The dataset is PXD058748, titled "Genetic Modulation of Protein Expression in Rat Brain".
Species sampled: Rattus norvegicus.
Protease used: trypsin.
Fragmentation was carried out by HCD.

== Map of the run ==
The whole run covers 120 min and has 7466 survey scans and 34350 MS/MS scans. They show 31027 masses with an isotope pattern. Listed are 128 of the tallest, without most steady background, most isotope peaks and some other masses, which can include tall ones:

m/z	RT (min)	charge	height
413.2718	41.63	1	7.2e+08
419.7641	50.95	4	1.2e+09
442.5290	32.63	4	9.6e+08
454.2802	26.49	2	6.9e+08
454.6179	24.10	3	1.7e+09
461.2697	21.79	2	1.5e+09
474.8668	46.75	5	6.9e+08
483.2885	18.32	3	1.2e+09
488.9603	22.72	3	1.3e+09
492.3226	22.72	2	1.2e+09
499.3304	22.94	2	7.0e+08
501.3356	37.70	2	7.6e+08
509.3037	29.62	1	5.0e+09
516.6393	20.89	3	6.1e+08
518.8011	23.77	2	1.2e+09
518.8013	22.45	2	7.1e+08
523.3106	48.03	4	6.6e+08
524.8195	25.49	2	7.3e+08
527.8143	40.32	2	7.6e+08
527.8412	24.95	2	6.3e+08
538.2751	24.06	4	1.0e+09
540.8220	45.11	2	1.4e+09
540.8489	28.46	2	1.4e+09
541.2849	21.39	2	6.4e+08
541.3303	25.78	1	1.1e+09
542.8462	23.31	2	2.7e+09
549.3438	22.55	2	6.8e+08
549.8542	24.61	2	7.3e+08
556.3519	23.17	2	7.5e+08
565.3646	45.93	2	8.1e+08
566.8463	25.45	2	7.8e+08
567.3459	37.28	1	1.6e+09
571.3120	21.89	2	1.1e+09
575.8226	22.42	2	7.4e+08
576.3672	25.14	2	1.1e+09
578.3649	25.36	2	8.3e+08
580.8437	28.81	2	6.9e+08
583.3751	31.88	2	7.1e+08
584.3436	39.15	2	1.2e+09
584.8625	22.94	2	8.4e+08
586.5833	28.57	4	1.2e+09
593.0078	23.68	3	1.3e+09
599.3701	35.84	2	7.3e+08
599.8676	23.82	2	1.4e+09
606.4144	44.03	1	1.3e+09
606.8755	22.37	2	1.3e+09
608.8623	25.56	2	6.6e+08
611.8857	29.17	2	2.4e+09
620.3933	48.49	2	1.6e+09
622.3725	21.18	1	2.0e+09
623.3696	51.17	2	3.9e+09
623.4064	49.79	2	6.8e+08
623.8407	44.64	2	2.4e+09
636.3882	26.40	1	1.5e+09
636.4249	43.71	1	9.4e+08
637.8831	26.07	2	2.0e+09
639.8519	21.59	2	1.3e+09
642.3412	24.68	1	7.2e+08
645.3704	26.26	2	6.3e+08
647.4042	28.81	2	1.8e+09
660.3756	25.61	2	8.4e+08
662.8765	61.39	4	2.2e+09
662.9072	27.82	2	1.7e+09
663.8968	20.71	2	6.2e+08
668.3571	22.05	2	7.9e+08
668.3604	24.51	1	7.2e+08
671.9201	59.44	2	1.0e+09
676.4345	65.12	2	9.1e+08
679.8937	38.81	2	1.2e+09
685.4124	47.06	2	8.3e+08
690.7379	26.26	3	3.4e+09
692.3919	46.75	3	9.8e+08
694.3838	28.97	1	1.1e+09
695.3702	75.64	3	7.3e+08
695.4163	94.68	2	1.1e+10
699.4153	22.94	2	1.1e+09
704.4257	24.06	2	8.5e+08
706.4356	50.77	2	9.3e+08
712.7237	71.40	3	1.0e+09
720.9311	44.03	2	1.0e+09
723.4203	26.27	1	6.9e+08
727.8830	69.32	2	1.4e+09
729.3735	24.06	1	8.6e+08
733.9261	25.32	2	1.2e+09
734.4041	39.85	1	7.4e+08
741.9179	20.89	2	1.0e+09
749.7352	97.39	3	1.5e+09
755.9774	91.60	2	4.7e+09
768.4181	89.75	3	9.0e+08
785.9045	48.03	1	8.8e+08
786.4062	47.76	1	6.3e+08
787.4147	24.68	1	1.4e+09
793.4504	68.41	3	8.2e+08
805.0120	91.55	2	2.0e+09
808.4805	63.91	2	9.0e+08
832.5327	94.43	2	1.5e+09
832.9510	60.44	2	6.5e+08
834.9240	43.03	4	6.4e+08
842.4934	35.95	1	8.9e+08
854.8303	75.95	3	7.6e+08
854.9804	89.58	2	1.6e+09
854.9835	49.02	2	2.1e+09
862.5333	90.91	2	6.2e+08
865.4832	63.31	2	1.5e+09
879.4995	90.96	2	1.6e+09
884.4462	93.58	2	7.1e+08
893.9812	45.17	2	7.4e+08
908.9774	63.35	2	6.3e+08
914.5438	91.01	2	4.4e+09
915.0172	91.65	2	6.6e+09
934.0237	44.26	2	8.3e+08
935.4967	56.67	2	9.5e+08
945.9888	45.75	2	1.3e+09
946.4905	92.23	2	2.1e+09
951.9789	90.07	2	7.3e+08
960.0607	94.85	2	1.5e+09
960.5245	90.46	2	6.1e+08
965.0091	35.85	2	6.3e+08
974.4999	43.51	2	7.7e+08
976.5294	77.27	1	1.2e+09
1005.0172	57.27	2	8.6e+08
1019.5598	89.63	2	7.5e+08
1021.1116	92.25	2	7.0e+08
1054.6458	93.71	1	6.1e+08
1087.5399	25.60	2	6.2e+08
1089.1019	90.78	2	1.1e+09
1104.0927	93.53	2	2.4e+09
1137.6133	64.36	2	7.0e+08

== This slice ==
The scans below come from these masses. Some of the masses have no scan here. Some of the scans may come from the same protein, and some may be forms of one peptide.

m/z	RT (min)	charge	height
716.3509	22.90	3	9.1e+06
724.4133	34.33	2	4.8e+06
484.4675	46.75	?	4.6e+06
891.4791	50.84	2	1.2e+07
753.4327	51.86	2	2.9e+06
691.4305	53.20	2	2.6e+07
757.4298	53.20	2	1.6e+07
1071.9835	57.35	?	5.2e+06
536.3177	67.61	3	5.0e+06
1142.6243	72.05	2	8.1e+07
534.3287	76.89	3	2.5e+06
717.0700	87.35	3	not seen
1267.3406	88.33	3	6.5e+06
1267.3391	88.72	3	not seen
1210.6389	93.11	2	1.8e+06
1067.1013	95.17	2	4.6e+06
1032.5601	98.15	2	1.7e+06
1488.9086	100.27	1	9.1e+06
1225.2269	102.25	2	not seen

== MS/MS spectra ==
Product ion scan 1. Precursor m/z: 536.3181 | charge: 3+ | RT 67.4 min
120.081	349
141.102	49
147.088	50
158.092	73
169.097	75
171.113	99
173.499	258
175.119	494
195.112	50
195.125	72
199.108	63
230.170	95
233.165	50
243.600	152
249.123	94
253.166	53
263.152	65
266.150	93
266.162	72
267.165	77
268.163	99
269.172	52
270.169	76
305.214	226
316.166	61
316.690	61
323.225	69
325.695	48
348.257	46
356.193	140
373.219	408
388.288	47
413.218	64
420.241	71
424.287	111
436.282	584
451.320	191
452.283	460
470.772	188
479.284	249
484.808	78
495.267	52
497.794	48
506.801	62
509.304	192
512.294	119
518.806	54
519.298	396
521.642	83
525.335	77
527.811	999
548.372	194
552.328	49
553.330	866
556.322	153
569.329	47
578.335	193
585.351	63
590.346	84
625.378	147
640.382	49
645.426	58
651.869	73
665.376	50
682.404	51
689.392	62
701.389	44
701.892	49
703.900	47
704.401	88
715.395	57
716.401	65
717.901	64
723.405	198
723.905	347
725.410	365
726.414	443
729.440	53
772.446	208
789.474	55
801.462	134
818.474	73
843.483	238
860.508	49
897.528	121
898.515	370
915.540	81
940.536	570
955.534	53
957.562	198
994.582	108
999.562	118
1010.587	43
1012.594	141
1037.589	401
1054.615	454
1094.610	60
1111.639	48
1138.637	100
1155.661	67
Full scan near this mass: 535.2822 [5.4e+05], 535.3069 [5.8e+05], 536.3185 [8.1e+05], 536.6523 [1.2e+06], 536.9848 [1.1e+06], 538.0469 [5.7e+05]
Peaks accounted for:
m/z 175.119: y(1)
m/z 373.219: y(3)
m/z 789.474: y(6)
m/z 860.508: y(7)
m/z 957.562: y(8)
m/z 479.284: y(8) 2+
m/z 1054.615: y(9)
m/z 527.811: y(9) 2+
m/z 1155.661: y(10)
m/z 578.335: y(10) 2+
m/z 452.283: b(1)
m/z 553.330: b(2)
m/z 818.474: b(5)
m/z 158.092: y(1)-NH3
m/z 356.193: y(3)-NH3
m/z 512.294: y(4)-NH3
m/z 625.378: y(5)-NH3
m/z 772.446: y(6)-NH3
m/z 843.483: y(7)-NH3
m/z 940.536: y(8)-NH3
m/z 470.772: y(8)-NH3 2+
m/z 1037.589: y(9)-NH3
m/z 518.806: y(9)-H2O 2+
m/z 519.298: y(9)-NH3 2+
m/z 1138.637: y(10)-NH3
m/z 569.329: y(10)-H2O 2+
m/z 424.287: a(1)
m/z 525.335: a(2)
m/z 141.102: PA-CO internal
m/z 169.097: PA internal
m/z 171.113: TP-CO internal
m/z 195.112: PP internal
m/z 199.108: TP internal
m/z 266.150: PPA internal
m/z 316.166: PAF internal
m/z 413.218: PPAF internal
m/z 585.351: PAFIR internal
m/z 682.404: PPAFIR internal
m/z 120.081: Imm-F
m/z 305.214: cleaved tag
Possible identities: {"(tmtpro)-FTPPAFIRPTR": "very strong"}
From: PHD finger protein 24 (Phf24, A0A8I6GMB9)

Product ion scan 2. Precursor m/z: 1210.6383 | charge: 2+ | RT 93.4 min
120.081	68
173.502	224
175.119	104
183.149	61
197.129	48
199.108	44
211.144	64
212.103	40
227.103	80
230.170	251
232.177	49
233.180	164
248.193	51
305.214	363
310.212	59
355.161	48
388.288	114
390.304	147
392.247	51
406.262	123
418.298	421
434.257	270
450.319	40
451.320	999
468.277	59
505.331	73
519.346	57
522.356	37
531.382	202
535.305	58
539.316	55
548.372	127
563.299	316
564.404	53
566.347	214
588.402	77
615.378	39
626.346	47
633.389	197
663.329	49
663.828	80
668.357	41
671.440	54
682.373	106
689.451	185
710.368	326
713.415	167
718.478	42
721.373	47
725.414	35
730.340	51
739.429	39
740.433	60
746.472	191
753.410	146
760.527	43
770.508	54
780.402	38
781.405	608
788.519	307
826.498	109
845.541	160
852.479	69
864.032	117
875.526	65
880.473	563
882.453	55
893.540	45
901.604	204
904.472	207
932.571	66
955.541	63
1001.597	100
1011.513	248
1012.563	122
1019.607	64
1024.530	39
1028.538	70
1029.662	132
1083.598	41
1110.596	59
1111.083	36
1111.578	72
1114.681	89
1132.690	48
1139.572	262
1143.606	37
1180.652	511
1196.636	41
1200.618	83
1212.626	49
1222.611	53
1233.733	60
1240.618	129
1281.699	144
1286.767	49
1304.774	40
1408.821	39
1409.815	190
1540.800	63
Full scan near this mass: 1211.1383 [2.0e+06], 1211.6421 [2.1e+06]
Peaks accounted for:
m/z 451.320: y(1)
m/z 566.347: y(2)
m/z 713.415: y(3)
m/z 826.498: y(4)
m/z 955.541: y(5)
m/z 1012.563: y(6)
m/z 1083.598: y(7)
m/z 1180.652: y(8)
m/z 1281.699: y(9)
m/z 1540.800: y(11)
m/z 434.257: b(1)
m/z 563.299: b(2)
m/z 710.368: b(3)
m/z 781.405: b(4)
m/z 880.473: b(5)
m/z 1011.513: b(6)
m/z 1139.572: b(7)
m/z 1240.618: b(8)
m/z 1222.611: b(8)-H2O
m/z 406.262: a(1)
m/z 535.305: a(2)
m/z 682.373: a(3)
m/z 753.410: a(4)
m/z 852.479: a(5)
m/z 1111.578: a(7)
m/z 1212.626: a(8)
m/z 199.108: TP internal
m/z 355.161: PAGE internal
m/z 120.081: Imm-F
m/z 305.214: cleaved tag
Possible identities: {"(tmtpro)-EEFAVMQTPAGELFDK(tmtpro)": "very strong"}
From: Stalled ribosome sensor GCN1 (Gcn1, F1LRI5)

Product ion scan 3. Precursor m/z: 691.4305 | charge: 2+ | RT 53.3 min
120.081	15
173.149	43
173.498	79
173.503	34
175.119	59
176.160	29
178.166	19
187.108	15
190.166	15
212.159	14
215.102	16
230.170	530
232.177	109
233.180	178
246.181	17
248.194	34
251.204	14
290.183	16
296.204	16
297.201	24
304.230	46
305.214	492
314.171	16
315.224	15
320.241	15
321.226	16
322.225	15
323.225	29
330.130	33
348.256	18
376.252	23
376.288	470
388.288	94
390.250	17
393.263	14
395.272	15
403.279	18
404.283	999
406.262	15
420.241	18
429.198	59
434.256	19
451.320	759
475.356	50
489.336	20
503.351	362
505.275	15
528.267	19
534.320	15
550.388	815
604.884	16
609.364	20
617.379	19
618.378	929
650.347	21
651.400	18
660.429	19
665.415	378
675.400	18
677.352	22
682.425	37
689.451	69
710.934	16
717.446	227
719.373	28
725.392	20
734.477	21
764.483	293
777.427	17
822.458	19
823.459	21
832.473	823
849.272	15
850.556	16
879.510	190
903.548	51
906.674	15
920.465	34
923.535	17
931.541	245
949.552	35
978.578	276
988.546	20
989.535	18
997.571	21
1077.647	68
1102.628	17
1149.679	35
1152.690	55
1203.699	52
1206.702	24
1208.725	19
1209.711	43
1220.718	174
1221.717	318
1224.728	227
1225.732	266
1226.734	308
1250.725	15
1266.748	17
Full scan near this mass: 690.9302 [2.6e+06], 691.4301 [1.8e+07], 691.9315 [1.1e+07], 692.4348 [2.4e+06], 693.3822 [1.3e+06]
Peaks accounted for:
m/z 451.320: y(1)
m/z 550.388: y(2)
m/z 665.415: y(3)
m/z 764.483: y(4)
m/z 879.510: y(5)
m/z 978.578: y(6)
m/z 404.283: b(1)
m/z 503.351: b(2)
m/z 618.378: b(3)
m/z 717.446: b(4)
m/z 832.473: b(5)
m/z 931.541: b(6)
m/z 376.288: a(1)
m/z 475.356: a(2)
m/z 689.451: a(4)
m/z 903.548: a(6)
m/z 682.425: prec-H2O 2+
m/z 187.108: VD-CO internal
m/z 215.102: VD internal
m/z 314.171: VDV internal
m/z 330.130: DVD internal
m/z 429.198: VDVD internal
m/z 305.214: cleaved tag
Possible identities: {"(tmtpro)-VVDVDVK(tmtpro)": "very strong"}
From: Kinesin-like protein (Kif3b, A0ABK0LAF7)

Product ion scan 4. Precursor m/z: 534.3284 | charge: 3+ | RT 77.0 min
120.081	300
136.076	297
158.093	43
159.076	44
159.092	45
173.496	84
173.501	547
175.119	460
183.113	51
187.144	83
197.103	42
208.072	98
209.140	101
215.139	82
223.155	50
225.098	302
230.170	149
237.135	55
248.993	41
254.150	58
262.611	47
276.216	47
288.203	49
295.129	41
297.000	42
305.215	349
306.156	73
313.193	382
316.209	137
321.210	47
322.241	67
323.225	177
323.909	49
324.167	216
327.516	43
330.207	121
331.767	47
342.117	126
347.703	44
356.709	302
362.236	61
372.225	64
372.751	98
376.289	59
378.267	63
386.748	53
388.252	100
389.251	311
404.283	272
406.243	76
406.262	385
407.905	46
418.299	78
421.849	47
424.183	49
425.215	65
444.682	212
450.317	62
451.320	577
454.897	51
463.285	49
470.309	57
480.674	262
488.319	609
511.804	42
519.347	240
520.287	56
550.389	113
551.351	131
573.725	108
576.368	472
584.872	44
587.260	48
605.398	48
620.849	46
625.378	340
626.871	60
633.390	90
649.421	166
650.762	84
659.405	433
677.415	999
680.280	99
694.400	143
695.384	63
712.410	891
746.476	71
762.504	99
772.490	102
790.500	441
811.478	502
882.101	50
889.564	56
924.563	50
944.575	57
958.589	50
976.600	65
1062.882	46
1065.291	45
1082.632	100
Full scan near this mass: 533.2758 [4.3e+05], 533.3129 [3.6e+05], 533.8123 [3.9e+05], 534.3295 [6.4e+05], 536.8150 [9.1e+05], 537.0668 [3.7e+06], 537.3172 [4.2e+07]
Peaks accounted for:
m/z 175.119: y(1)
m/z 288.203: y(2)
m/z 389.251: y(3)
m/z 488.319: y(4)
m/z 625.378: y(5)
m/z 313.193: y(5) 2+
m/z 712.410: y(6)
m/z 356.709: y(6) 2+
m/z 811.478: y(7)
m/z 406.243: y(7) 2+
m/z 924.563: y(8)
m/z 1082.632: y(10)
m/z 406.262: b(1)
m/z 519.347: b(2)
m/z 576.368: b(3)
m/z 677.415: b(4)
m/z 790.500: b(5)
m/z 889.564: b(6)
m/z 976.600: b(7)
m/z 158.093: y(1)-NH3
m/z 372.225: y(3)-NH3
m/z 470.309: y(4)-H2O
m/z 694.400: y(6)-H2O
m/z 695.384: y(6)-NH3
m/z 347.703: y(6)-H2O 2+
m/z 659.405: b(4)-H2O
m/z 772.490: b(5)-H2O
m/z 958.589: b(7)-H2O
m/z 378.267: a(1)
m/z 649.421: a(4)
m/z 762.504: a(5)
m/z 159.076: GT internal
m/z 187.144: TL-CO internal
m/z 197.103: SH-CO internal
m/z 209.140: HV-CO internal
m/z 215.139: TL internal
m/z 225.098: SH internal
m/z 237.135: HV internal
m/z 306.156: VSH-H2O internal
m/z 324.167: VSH internal
m/z 425.215: SHVT internal
m/z 305.215: cleaved tag
Possible identities: {"(tmtpro)-TLGTLVSHVTLR": "very strong"}
From: Stalled ribosome sensor GCN1 (Gcn1, F1LRI5)

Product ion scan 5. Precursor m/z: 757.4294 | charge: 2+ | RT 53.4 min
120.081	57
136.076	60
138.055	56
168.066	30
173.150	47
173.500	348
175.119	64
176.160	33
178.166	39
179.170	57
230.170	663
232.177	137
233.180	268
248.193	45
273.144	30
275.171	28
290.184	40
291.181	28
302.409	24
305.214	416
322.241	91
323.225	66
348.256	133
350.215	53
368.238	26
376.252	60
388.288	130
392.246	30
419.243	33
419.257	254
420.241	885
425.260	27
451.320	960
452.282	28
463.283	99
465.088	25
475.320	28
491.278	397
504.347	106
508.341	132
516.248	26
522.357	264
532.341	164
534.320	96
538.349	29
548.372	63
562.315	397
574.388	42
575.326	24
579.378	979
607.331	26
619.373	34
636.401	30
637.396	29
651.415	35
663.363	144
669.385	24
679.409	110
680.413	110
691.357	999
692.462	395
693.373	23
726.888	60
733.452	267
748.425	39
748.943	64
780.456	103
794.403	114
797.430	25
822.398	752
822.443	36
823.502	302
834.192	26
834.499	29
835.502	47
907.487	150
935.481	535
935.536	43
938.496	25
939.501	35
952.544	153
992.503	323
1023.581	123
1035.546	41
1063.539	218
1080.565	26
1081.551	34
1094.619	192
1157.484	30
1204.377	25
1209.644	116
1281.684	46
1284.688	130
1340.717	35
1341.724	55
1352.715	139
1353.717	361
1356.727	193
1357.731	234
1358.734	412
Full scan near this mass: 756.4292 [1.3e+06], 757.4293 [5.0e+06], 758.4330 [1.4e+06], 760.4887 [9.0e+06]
Peaks accounted for:
m/z 451.320: y(1)
m/z 522.357: y(2)
m/z 579.378: y(3)
m/z 692.462: y(4)
m/z 823.502: y(5)
m/z 952.544: y(6)
m/z 1023.581: y(7)
m/z 1094.619: y(8)
m/z 420.241: b(1)
m/z 491.278: b(2)
m/z 562.315: b(3)
m/z 691.357: b(4)
m/z 822.398: b(5)
m/z 935.481: b(6)
m/z 992.503: b(7)
m/z 1063.539: b(8)
m/z 504.347: y(2)-H2O
m/z 392.246: a(1)
m/z 463.283: a(2)
m/z 534.320: a(3)
m/z 663.363: a(4)
m/z 794.403: a(5)
m/z 907.487: a(6)
m/z 1035.546: a(8)
m/z 748.425: prec-H2O 2+
m/z 305.214: cleaved tag
Possible identities: {"(tmtpro)-DAAEMLGAK(tmtpro)": "very strong"}
From: Kinesin-like protein (Kif3b, A0ABK0LAF7)
Probable second peptide in the scan: (tmtpro)-NLFTPQGK(tmtpro) (2+), giving y(2) 508.341, b(2) 532.341, y(3) 636.401, b(3) 679.409, y(4) 733.452, b(4) 780.456, y(5) 834.499

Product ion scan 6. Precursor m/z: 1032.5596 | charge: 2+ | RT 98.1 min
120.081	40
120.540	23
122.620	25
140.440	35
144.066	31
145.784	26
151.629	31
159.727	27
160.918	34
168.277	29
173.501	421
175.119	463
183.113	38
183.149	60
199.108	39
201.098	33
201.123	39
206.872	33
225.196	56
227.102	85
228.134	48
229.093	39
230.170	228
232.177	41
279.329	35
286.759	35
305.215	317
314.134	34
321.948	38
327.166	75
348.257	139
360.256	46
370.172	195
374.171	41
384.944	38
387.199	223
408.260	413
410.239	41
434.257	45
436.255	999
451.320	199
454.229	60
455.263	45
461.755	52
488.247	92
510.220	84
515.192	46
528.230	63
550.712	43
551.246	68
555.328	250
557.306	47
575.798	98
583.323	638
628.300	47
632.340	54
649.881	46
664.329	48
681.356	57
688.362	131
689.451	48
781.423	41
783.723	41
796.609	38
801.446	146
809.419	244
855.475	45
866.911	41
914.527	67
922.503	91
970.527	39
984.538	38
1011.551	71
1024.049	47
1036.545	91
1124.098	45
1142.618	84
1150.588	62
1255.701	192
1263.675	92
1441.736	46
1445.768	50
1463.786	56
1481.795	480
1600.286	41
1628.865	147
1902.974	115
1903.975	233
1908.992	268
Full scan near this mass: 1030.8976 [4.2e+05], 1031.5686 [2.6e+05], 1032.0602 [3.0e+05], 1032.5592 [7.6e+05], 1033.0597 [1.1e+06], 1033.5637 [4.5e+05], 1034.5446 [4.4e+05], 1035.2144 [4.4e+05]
Peaks accounted for:
m/z 175.119: y(1)
m/z 387.199: y(3)
m/z 488.247: y(4)
m/z 688.362: y(6)
m/z 801.446: y(7)
m/z 914.527: y(8)
m/z 1142.618: y(10)
m/z 1255.701: y(11)
m/z 1481.795: y(13)
m/z 1628.865: y(14)
m/z 436.255: b(1)
m/z 583.323: b(2)
m/z 809.419: b(4)
m/z 922.503: b(5)
m/z 1036.545: b(6)
m/z 1150.588: b(7)
m/z 1263.675: b(8)
m/z 1463.786: b(10)
m/z 370.172: y(3)-NH3
m/z 1011.551: y(9)-NH3
m/z 1445.768: b(10)-H2O
m/z 408.260: a(1)
m/z 555.328: a(2)
m/z 781.423: a(4)
m/z 1024.049: prec-NH3 2+
m/z 183.113: LS-H2O internal
m/z 199.108: TP internal
m/z 201.098: NN-CO internal
m/z 201.123: LS internal
m/z 227.102: PE internal
m/z 228.134: LN internal
m/z 229.093: NN internal
m/z 314.134: TPD internal
m/z 374.171: FPE internal
m/z 454.229: PELN internal
m/z 455.263: LNNL internal
m/z 681.356: PELNNL internal
m/z 120.081: Imm-F
m/z 305.215: cleaved tag
Possible identities: {"(tmtpro)-MFPELNNLLSITPDR": "very strong"}
From: Elongator complex protein 6 (Elp6, B2RYG8)

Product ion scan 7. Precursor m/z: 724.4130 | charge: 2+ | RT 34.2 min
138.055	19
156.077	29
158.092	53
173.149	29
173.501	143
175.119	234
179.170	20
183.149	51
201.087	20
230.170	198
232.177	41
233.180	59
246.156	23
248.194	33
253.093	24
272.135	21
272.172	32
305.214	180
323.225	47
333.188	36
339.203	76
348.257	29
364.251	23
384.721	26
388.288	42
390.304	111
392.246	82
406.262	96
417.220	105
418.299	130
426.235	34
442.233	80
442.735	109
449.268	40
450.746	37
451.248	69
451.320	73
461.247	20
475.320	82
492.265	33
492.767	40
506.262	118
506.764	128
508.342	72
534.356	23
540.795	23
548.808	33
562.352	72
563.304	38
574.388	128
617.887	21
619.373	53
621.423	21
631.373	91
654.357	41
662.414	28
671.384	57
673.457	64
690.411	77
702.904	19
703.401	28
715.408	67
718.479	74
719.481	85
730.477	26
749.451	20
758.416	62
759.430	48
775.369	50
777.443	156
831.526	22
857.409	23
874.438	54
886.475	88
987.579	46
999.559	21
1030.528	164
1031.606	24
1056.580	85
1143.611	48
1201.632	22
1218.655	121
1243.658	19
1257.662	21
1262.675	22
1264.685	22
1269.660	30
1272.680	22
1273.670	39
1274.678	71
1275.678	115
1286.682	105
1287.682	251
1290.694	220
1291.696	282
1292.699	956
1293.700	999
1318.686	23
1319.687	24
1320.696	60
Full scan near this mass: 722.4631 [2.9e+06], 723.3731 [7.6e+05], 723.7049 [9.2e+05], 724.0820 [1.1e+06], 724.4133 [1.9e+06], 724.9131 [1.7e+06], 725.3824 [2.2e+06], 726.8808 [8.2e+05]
Peaks accounted for:
m/z 175.119: y(1)
m/z 246.156: y(2)
m/z 333.188: y(3)
m/z 461.247: y(4)
m/z 671.384: y(6)
m/z 758.416: y(7)
m/z 886.475: y(9)
m/z 999.559: y(10)
m/z 1056.580: y(11)
m/z 392.246: b(1)
m/z 449.268: b(2)
m/z 562.352: b(3)
m/z 619.373: b(4)
m/z 690.411: b(5)
m/z 777.443: b(6)
m/z 987.579: b(8)
m/z 158.092: y(1)-NH3
m/z 654.357: y(6)-NH3
m/z 759.430: b(6)-H2O
m/z 364.251: a(1)
m/z 534.356: a(3)
m/z 662.414: a(5)
m/z 749.451: a(6)
m/z 715.408: prec-H2O 2+
m/z 305.214: cleaved tag
Possible identities: {"(tmtpro)-SGLGASPLQSAR": "very strong"}
From: AMP deaminase 2 (Ampd2, Q02356)

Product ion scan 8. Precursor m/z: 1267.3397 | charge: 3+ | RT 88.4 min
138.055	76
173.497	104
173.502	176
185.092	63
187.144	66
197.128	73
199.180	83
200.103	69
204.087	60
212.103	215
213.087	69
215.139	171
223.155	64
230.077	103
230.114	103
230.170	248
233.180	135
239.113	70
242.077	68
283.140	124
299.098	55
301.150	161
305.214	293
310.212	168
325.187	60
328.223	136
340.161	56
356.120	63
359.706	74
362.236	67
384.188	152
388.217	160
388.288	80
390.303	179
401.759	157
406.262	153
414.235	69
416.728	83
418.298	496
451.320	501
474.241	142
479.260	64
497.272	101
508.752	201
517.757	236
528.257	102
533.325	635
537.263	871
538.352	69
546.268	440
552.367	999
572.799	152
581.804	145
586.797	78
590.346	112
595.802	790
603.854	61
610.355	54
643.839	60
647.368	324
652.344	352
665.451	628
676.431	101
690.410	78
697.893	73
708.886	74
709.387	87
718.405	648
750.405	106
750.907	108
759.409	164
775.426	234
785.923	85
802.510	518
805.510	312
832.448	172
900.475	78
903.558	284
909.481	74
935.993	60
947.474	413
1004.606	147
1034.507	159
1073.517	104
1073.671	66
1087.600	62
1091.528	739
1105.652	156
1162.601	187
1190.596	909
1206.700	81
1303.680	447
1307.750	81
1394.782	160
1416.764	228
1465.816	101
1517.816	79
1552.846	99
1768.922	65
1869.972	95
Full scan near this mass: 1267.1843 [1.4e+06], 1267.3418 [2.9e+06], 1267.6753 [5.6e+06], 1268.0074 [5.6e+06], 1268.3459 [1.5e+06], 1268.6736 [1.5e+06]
Peaks accounted for:
m/z 451.320: y(1)
m/z 552.367: y(2)
m/z 665.451: y(3)
m/z 802.510: y(4)
m/z 401.759: y(4) 2+
m/z 903.558: y(5)
m/z 1004.606: y(6)
m/z 1105.652: y(7)
m/z 1206.700: y(8)
m/z 603.854: y(8) 2+
m/z 1307.750: y(9)
m/z 1394.782: y(10)
m/z 697.893: y(10) 2+
m/z 1465.816: y(11)
m/z 1552.846: y(12)
m/z 1768.922: y(14)
m/z 1869.972: y(15)
m/z 418.298: b(1)
m/z 533.325: b(2)
m/z 590.346: b(3)
m/z 647.368: b(4)
m/z 718.405: b(5)
m/z 775.426: b(6)
m/z 832.448: b(7)
m/z 947.474: b(8)
m/z 1034.507: b(9)
m/z 1091.528: b(10)
m/z 1190.596: b(11)
m/z 1303.680: b(12)
m/z 1416.764: b(13)
m/z 1517.816: b(14)
m/z 1073.517: b(10)-H2O
m/z 390.303: a(1)
m/z 690.410: a(5)
m/z 1162.601: a(11)
m/z 187.144: LT-CO internal
m/z 197.128: LT-H2O internal
m/z 200.103: AQ internal
m/z 212.103: QT-H2O internal
m/z 215.139: LT internal
m/z 230.077: DGG internal
m/z 230.114: QT internal
m/z 239.113: TH internal
m/z 283.140: TAQ-H2O internal
m/z 301.150: TAQ internal
m/z 310.212: LLT-H2O internal
m/z 328.223: LLT internal
m/z 340.161: TTH internal
m/z 414.235: LTAQ internal
m/z 305.214: cleaved tag
Possible identities: {"(tmtpro)-IDGGAGGDSGVLLTAQTITSESASTTTTTHITK(tmtpro)": "very strong"}
From: Erythrocyte membrane protein band 4.1-like 2 (Epb41l2, A0A0G2K162)

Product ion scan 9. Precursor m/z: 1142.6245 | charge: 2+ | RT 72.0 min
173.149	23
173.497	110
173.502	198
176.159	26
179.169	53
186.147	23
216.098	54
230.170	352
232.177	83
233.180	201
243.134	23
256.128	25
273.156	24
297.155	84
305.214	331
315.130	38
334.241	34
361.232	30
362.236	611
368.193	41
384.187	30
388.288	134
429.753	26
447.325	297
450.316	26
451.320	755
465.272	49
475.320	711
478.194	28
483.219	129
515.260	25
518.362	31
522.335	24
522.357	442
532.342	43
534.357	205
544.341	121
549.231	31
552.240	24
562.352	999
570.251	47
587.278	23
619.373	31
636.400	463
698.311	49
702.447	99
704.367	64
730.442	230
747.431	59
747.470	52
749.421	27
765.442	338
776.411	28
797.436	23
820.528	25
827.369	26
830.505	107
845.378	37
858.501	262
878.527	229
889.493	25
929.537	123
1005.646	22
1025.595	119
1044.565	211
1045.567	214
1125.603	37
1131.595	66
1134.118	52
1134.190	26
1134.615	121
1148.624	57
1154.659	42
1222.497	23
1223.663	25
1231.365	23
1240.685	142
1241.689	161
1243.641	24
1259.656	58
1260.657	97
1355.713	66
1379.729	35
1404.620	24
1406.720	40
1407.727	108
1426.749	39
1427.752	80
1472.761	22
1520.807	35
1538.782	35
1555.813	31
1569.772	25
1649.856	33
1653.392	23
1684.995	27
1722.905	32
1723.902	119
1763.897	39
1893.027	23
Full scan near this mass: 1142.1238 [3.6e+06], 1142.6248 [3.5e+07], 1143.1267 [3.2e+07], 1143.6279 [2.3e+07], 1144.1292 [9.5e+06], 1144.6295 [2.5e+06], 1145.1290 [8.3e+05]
Peaks accounted for:
m/z 451.320: y(1)
m/z 522.357: y(2)
m/z 636.400: y(3)
m/z 765.442: y(4)
m/z 878.527: y(5)
m/z 1025.595: y(6)
m/z 1240.685: y(8)
m/z 1355.713: y(9)
m/z 1426.749: y(10)
m/z 1722.905: y(13)
m/z 362.236: b(1)
m/z 475.320: b(2)
m/z 562.352: b(3)
m/z 730.442: b(5)
m/z 858.501: b(6)
m/z 929.537: b(7)
m/z 1044.565: b(8)
m/z 1131.595: b(9)
m/z 1259.656: b(10)
m/z 1406.720: b(11)
m/z 619.373: y(3)-NH3
m/z 747.431: y(4)-H2O
m/z 1223.663: y(8)-NH3
m/z 544.341: b(3)-H2O
m/z 334.241: a(1)
m/z 447.325: a(2)
m/z 534.357: a(3)
m/z 702.447: a(5)
m/z 830.505: a(6)
m/z 1134.118: prec-NH3 2+
m/z 216.098: SQ internal
m/z 243.134: LE internal
m/z 256.128: SPA internal
m/z 297.155: PAQ internal
m/z 315.130: QAD internal
m/z 368.193: PAQA internal
m/z 384.187: SPAQ internal
m/z 478.194: DSQF internal
m/z 483.219: PAQAD internal
m/z 570.251: PAQADS internal
m/z 305.214: cleaved tag
m/z 1045.567: b(8) isotope
m/z 1134.615: prec-NH3 2+ isotope
m/z 1241.689: y(8) isotope
Possible identities: {"(tmtpro)-GLSPAQADSQFLENAK(tmtpro)": "very strong"}
From: Erythrocyte membrane protein band 4.1-like 2 (Epb41l2, A0A0G2K162)

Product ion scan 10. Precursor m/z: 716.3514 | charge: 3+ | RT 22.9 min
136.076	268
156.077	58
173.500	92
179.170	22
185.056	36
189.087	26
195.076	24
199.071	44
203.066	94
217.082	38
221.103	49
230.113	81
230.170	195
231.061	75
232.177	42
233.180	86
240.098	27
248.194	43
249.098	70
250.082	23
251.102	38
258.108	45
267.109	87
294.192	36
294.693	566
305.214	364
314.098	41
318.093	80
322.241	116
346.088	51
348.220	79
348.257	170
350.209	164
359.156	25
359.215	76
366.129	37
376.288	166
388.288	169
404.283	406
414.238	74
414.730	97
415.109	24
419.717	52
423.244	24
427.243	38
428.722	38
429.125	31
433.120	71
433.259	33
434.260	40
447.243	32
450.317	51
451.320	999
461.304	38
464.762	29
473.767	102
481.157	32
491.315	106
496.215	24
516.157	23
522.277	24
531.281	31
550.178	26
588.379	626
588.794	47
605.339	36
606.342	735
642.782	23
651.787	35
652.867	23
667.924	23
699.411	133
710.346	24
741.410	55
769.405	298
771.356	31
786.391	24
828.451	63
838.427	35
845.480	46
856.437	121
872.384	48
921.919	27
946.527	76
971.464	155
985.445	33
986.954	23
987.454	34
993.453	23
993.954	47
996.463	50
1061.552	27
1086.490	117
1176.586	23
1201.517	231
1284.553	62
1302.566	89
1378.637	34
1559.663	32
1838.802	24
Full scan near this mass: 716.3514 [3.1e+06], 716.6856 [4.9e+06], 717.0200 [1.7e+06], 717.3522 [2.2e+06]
Peaks accounted for:
m/z 451.320: y(1)
m/z 588.379: y(2)
m/z 294.693: y(2) 2+
m/z 359.215: y(3) 2+
m/z 845.480: y(4)
m/z 423.244: y(4) 2+
m/z 946.527: y(5)
m/z 473.767: y(5) 2+
m/z 1061.552: y(6)
m/z 531.281: y(6) 2+
m/z 1176.586: y(7)
m/z 588.794: y(7) 2+
m/z 1378.637: y(9)
m/z 771.356: y(10) 2+
m/z 872.384: y(12) 2+
m/z 404.283: b(1)
m/z 491.315: b(2)
m/z 606.342: b(3)
m/z 769.405: b(4)
m/z 856.437: b(5)
m/z 971.464: b(6)
m/z 1086.490: b(7)
m/z 1201.517: b(8)
m/z 1302.566: b(9)
m/z 1559.663: b(11)
m/z 699.411: y(3)-H2O
m/z 350.209: y(3)-H2O 2+
m/z 828.451: y(4)-NH3
m/z 414.238: y(4)-H2O 2+
m/z 414.730: y(4)-NH3 2+
m/z 464.762: y(5)-H2O 2+
m/z 522.277: y(6)-H2O 2+
m/z 838.427: b(5)-H2O
m/z 1284.553: b(9)-H2O
m/z 376.288: a(1)
m/z 741.410: a(4)
m/z 710.346: prec-H2O 3+
m/z 185.056: SD-H2O internal
m/z 189.087: DT-CO internal
m/z 199.071: DT-H2O internal
m/z 203.066: SD internal
m/z 217.082: DT internal
m/z 230.113: TQ internal
m/z 231.061: DD internal
m/z 240.098: QE-H2O internal
m/z 249.098: EH-H2O internal
m/z 251.102: YS internal
m/z 258.108: QE internal
m/z 267.109: EH internal
m/z 318.093: SDD internal
m/z 346.088: DDD internal
m/z 359.156: TQE internal
m/z 366.129: SDY internal
m/z 433.120: SDDD internal
m/z 481.157: DYSD internal
m/z 496.215: TQEH internal
m/z 136.076: Imm-Y
m/z 305.214: cleaved tag
Possible identities: {"(tmtpro)-VSDYSDDDTQEHK(tmtpro)": "very strong"}
From: V-set and transmembrane domain-containing protein 2B (Vstm2b, D4A3Q0)

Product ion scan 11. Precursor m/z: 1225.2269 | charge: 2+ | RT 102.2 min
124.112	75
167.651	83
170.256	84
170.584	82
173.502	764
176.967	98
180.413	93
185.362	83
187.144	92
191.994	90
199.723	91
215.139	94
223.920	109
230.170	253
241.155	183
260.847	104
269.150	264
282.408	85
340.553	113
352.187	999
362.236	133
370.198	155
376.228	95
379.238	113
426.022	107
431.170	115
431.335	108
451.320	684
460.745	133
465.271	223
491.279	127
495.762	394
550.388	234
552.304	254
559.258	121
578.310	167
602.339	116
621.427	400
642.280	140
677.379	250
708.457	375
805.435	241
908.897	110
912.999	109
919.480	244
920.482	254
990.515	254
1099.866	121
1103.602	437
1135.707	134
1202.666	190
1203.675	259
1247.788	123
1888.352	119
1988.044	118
Peaks accounted for:
m/z 451.320: y(1)
m/z 550.388: y(2)
m/z 621.427: y(3)
m/z 708.457: y(4)
m/z 1247.788: y(9)
m/z 362.236: b(1)
m/z 491.279: b(2)
m/z 578.310: b(3)
m/z 677.379: b(4)
m/z 805.435: b(5)
m/z 919.480: b(6)
m/z 990.515: b(7)
m/z 1103.602: b(8)
m/z 1202.666: b(9)
m/z 920.482: b(6) isotope
m/z 1203.675: b(9) isotope
Possible identities: {"(tmtpro)-GESVQNALVLAELLSAVK(tmtpro)": "very strong"}
From: Transmembrane protein 87A (Predicted) (Tmem87a, A6HPI7)

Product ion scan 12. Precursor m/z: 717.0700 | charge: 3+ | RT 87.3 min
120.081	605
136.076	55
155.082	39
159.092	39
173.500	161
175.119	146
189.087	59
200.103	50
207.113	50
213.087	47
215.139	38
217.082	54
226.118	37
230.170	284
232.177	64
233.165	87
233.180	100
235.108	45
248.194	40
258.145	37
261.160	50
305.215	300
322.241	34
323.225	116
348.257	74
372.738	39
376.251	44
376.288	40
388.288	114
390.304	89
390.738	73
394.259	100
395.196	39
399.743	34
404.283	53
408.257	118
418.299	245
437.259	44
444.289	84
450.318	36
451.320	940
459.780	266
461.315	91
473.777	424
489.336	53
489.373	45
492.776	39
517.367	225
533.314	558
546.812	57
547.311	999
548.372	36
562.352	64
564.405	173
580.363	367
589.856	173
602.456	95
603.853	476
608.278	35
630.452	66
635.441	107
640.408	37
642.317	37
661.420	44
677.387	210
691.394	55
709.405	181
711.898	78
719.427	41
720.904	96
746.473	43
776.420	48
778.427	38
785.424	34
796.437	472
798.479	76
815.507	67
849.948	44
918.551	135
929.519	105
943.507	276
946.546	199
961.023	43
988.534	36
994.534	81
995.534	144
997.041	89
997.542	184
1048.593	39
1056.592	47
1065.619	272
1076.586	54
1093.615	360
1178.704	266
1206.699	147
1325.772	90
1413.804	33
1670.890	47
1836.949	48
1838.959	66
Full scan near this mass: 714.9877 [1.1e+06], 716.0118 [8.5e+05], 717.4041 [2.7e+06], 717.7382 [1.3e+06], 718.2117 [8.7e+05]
Peaks accounted for:
m/z 451.320: y(1)
m/z 580.363: y(2)
m/z 709.405: y(3)
m/z 796.437: y(4)
m/z 943.507: y(5)
m/z 1056.592: y(6)
m/z 461.315: b(1)
m/z 372.738: b(4) 2+
m/z 815.507: b(5)
m/z 408.257: b(5) 2+
m/z 946.546: b(6)
m/z 473.777: b(6) 2+
m/z 1093.615: b(7)
m/z 547.311: b(7) 2+
m/z 1206.699: b(8)
m/z 603.853: b(8) 2+
m/z 677.387: b(9) 2+
m/z 720.904: b(10) 2+
m/z 785.424: b(11) 2+
m/z 849.948: b(12) 2+
m/z 562.352: y(2)-H2O
m/z 691.394: y(3)-H2O
m/z 778.427: y(4)-H2O
m/z 1670.890: y(12)-H2O
m/z 640.408: b(3)-NH3
m/z 798.479: b(5)-NH3
m/z 399.743: b(5)-NH3 2+
m/z 929.519: b(6)-NH3
m/z 1076.586: b(7)-NH3
m/z 711.898: b(10)-H2O 2+
m/z 776.420: b(11)-H2O 2+
m/z 918.551: a(6)
m/z 1065.619: a(7)
m/z 1178.704: a(8)
m/z 189.087: SE-CO internal
m/z 207.113: FS-CO internal
m/z 217.082: SE internal
m/z 233.165: FI-CO internal
m/z 235.108: FS internal
m/z 258.145: VSA internal
m/z 261.160: FI internal
m/z 120.081: Imm-F
m/z 305.215: cleaved tag
Possible identities: {"(tmtpro)-RPVSAMFIFSEEK(tmtpro)": "very strong"}
From: Nucleolar transcription factor 1 (Ubtf, P25977)

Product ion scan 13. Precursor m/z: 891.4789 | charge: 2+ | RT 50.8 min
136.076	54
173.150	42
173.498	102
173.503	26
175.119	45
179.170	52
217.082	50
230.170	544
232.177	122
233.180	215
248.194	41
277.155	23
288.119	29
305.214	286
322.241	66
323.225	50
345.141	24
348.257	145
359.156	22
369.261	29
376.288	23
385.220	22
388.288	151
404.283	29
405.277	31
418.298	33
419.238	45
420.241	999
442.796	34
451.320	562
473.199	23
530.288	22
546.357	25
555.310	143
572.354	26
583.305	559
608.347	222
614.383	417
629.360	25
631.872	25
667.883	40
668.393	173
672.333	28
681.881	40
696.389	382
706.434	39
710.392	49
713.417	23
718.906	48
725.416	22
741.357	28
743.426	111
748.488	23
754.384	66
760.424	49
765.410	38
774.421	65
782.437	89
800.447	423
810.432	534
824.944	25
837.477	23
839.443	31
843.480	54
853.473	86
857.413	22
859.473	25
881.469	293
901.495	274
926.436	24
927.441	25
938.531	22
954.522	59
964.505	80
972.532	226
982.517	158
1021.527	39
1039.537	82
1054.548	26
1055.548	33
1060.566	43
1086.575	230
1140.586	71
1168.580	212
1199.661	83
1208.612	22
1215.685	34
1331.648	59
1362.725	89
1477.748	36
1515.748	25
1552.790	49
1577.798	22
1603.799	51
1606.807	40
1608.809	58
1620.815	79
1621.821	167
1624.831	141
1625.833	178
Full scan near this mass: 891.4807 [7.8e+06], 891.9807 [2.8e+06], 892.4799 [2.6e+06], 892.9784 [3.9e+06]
Peaks accounted for:
m/z 451.320: y(1)
m/z 614.383: y(2)
m/z 743.426: y(3)
m/z 800.447: y(4)
m/z 901.495: y(5)
m/z 972.532: y(6)
m/z 1086.575: y(7)
m/z 1199.661: y(8)
m/z 1362.725: y(9)
m/z 420.241: b(1)
m/z 583.305: b(2)
m/z 696.389: b(3)
m/z 810.432: b(4)
m/z 881.469: b(5)
m/z 982.517: b(6)
m/z 1039.537: b(7)
m/z 1168.580: b(8)
m/z 1331.648: b(9)
m/z 725.416: y(3)-H2O
m/z 782.437: y(4)-H2O
m/z 954.522: y(6)-H2O
m/z 964.505: b(6)-H2O
m/z 1021.527: b(7)-H2O
m/z 555.310: a(2)
m/z 668.393: a(3)
m/z 853.473: a(5)
m/z 1140.586: a(8)
m/z 277.155: YL internal
m/z 288.119: TGE internal
m/z 359.156: ATGE internal
m/z 136.076: Imm-Y
m/z 305.214: cleaved tag
Possible identities: {"(tmtpro)-DYLNATGEYK(tmtpro)": "very strong"}
From: Nicotinamide-nucleotide adenylyltransferase (Nmnat1, A0A8I6ANE3)

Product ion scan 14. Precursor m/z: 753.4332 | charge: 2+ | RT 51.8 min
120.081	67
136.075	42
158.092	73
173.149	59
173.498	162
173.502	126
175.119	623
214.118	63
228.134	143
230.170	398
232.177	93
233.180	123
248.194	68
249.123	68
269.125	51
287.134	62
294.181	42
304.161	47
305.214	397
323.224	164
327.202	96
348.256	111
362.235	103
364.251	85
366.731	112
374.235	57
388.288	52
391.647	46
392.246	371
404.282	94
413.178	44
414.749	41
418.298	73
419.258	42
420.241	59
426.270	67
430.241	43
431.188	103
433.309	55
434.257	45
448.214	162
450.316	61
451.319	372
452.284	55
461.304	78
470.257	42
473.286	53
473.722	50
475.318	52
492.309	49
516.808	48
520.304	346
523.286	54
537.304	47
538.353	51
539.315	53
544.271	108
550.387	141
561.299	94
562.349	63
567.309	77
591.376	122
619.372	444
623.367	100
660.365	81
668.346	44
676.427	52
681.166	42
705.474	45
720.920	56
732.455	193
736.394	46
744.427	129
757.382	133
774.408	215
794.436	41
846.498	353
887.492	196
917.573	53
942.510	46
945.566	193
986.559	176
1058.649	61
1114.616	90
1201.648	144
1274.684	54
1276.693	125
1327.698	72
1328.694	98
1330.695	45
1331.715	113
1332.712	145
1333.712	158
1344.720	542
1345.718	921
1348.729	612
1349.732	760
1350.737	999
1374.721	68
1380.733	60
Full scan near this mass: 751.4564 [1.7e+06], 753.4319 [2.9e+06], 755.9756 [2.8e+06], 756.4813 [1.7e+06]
Peaks accounted for:
m/z 175.119: y(1)
m/z 304.161: y(2)
m/z 448.214: y(4)
m/z 561.299: y(5)
m/z 660.365: y(6)
m/z 774.408: y(7)
m/z 887.492: y(8)
m/z 986.559: y(9)
m/z 1114.616: y(10)
m/z 392.246: b(1)
m/z 520.304: b(2)
m/z 619.372: b(3)
m/z 732.455: b(4)
m/z 846.498: b(5)
m/z 945.566: b(6)
m/z 1058.649: b(7)
m/z 158.092: y(1)-NH3
m/z 287.134: y(2)-NH3
m/z 431.188: y(4)-NH3
m/z 544.271: y(5)-NH3
m/z 757.382: y(7)-NH3
m/z 364.251: a(1)
m/z 492.309: a(2)
m/z 591.376: a(3)
m/z 917.573: a(6)
m/z 744.427: prec-H2O 2+
m/z 327.202: VIN internal
m/z 426.270: VINV internal
m/z 305.214: cleaved tag
Possible identities: {"(tmtpro)-SQVINVIGSER": "very strong"}
From: Dedicator of cyto-kinesis 1 (Dock1, A0ABK0LYE1)

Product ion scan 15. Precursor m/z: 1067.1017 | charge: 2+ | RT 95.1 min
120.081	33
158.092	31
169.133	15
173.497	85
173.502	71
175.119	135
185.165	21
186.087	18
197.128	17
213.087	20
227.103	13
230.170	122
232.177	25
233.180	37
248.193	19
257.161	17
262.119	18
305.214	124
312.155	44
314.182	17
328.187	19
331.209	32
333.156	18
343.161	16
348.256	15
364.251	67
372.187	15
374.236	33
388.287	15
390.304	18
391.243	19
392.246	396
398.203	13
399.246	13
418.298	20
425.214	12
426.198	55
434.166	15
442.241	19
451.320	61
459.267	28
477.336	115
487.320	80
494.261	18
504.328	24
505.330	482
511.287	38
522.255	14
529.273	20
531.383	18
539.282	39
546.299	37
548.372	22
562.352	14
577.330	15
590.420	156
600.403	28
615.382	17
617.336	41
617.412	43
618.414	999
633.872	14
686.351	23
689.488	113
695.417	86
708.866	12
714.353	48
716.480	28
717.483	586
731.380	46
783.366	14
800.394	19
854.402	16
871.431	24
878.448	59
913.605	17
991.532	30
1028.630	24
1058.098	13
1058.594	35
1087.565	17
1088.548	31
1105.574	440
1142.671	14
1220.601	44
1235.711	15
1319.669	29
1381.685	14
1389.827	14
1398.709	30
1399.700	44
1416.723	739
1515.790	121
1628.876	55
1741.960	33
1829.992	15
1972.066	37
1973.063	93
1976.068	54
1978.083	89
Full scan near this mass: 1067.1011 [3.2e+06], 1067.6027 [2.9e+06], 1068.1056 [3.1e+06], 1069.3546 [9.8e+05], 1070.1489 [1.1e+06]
Peaks accounted for:
m/z 175.119: y(1)
m/z 331.209: y(3)
m/z 459.267: y(4)
m/z 546.299: y(5)
m/z 617.336: y(6)
m/z 731.380: y(7)
m/z 878.448: y(8)
m/z 991.532: y(9)
m/z 1105.574: y(10)
m/z 1220.601: y(11)
m/z 1319.669: y(12)
m/z 1416.723: y(13)
m/z 708.866: y(13) 2+
m/z 1515.790: y(14)
m/z 1628.876: y(15)
m/z 1741.960: y(16)
m/z 392.246: b(1)
m/z 505.330: b(2)
m/z 618.414: b(3)
m/z 717.483: b(4)
m/z 913.605: b(6)
m/z 1028.630: b(7)
m/z 1142.671: b(8)
m/z 158.092: y(1)-NH3
m/z 257.161: y(2)-NH3
m/z 314.182: y(3)-NH3
m/z 442.241: y(4)-NH3
m/z 529.273: y(5)-NH3
m/z 714.353: y(7)-NH3
m/z 1087.565: y(10)-H2O
m/z 1088.548: y(10)-NH3
m/z 1398.709: y(13)-H2O
m/z 1399.700: y(13)-NH3
m/z 487.320: b(2)-H2O
m/z 600.403: b(3)-H2O
m/z 364.251: a(1)
m/z 477.336: a(2)
m/z 590.420: a(3)
m/z 689.488: a(4)
m/z 1058.098: prec-H2O 2+
m/z 1058.594: prec-NH3 2+
m/z 169.133: VP-CO internal
m/z 186.087: NA internal
m/z 197.128: VP internal
m/z 262.119: FN internal
m/z 312.155: PVD internal
m/z 333.156: FNA internal
m/z 343.161: DNI internal
m/z 372.187: SQGV internal
m/z 426.198: PVDN internal
m/z 539.282: PVDNI internal
m/z 686.351: PVDNIF internal
m/z 120.081: Imm-F
m/z 305.214: cleaved tag
Possible identities: {"(tmtpro)-SLLVPVDNIFNASQGVR": "very strong"}
From: RCR-type E3 ubiquitin transferase (Mycbp2, A0A8I6A2N3)

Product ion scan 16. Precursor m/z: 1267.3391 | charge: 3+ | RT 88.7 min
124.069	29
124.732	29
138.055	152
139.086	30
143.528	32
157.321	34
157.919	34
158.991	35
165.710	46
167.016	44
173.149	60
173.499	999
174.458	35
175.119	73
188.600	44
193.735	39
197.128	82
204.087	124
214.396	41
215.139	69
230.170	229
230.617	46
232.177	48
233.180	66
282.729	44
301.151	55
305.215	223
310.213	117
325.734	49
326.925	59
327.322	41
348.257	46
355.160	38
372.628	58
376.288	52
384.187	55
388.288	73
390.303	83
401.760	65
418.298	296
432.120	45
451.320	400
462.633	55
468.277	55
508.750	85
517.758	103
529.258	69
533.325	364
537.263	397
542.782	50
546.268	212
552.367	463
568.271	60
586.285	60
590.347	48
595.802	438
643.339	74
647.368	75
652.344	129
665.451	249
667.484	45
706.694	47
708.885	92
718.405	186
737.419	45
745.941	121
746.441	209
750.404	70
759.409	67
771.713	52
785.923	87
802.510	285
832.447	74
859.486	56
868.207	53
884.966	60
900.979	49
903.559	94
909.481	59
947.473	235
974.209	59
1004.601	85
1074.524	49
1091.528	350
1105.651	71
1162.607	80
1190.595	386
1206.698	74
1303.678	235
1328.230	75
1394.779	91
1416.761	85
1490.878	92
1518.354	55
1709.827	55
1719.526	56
The same precursor as scan 8 and at about the same time. Shared peaks include that scan's y(3), y(4), y(4) 2+, y(5), y(6), y(7), y(8) and y(10).
Peaks accounted for:
m/z 451.320: y(1)
m/z 552.367: y(2)
m/z 665.451: y(3)
m/z 802.510: y(4)
m/z 401.760: y(4) 2+
m/z 903.559: y(5)
m/z 1004.601: y(6)
m/z 1105.651: y(7)
m/z 1206.698: y(8)
m/z 1394.779: y(10)
m/z 884.966: y(14) 2+
m/z 418.298: b(1)
m/z 533.325: b(2)
m/z 590.347: b(3)
m/z 647.368: b(4)
m/z 718.405: b(5)
m/z 832.447: b(7)
m/z 947.473: b(8)
m/z 1091.528: b(10)
m/z 1190.595: b(11)
m/z 1303.678: b(12)
m/z 1416.761: b(13)
m/z 390.303: a(1)
m/z 1162.607: a(11)
m/z 301.151: TAQ internal
m/z 305.215: cleaved tag
Possible identities: {"(tmtpro)-IDGGAGGDSGVLLTAQTITSESASTTTTTHITK(tmtpro)": "very strong"}
From: Erythrocyte membrane protein band 4.1-like 2 (Epb41l2, A0A0G2K162)

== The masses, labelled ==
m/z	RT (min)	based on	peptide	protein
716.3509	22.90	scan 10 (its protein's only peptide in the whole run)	(tmtpro)-VSDYSDDDTQEHK(tmtpro)	Vstm2b (rests on one peptide)
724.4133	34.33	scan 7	(tmtpro)-SGLGASPLQSAR	Ampd2
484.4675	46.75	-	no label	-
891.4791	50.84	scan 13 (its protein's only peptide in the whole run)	(tmtpro)-DYLNATGEYK(tmtpro)	Nmnat1 (rests on one peptide)
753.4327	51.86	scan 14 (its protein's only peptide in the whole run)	(tmtpro)-SQVINVIGSER	Dock1 (rests on one peptide)
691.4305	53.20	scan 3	(tmtpro)-VVDVDVK(tmtpro)	Kif3b
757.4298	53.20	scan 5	(tmtpro)-DAAEMLGAK(tmtpro)	Kif3b
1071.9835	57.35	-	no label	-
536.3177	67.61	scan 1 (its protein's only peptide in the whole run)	(tmtpro)-FTPPAFIRPTR	Phf24 (rests on one peptide)
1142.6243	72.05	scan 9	(tmtpro)-GLSPAQADSQFLENAK(tmtpro)	Epb41l2
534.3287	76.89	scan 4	(tmtpro)-TLGTLVSHVTLR	Gcn1
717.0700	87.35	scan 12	(tmtpro)-RPVSAMFIFSEEK(tmtpro)	Ubtf
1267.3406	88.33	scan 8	(tmtpro)-IDGGAGGDSGVLLTAQTITSESASTTTTTHITK(tmtpro)	Epb41l2
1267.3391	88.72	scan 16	(tmtpro)-IDGGAGGDSGVLLTAQTITSESASTTTTTHITK(tmtpro)	Epb41l2
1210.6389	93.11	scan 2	(tmtpro)-EEFAVMQTPAGELFDK(tmtpro)	Gcn1
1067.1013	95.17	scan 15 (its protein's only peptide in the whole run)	(tmtpro)-SLLVPVDNIFNASQGVR	Mycbp2 (rests on one peptide)
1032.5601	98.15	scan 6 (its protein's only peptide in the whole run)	(tmtpro)-MFPELNNLLSITPDR	Elp6 (rests on one peptide)
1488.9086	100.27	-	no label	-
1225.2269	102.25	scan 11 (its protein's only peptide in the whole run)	(tmtpro)-GESVQNALVLAELLSAVK(tmtpro)	Tmem87a (rests on one peptide)

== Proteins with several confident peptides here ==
- Scans 2 and 4: 2 peptides of Stalled ribosome sensor GCN1 (Gcn1, F1LRI5). These scans cover residues 761-776 and 915-926 of its 2671 residues.
- Scans 3 and 5: 2 peptides of Kinesin-like protein (Kif3b, A0ABK0LAF7). These scans cover residues 31-37 and 458-466 of its 747 residues.
- Scans 8, 9 and 16: 2 peptides of Erythrocyte membrane protein band 4.1-like 2 (Epb41l2, A0A0G2K162). These scans cover residues 379-394 and 954-986 of its 1048 residues.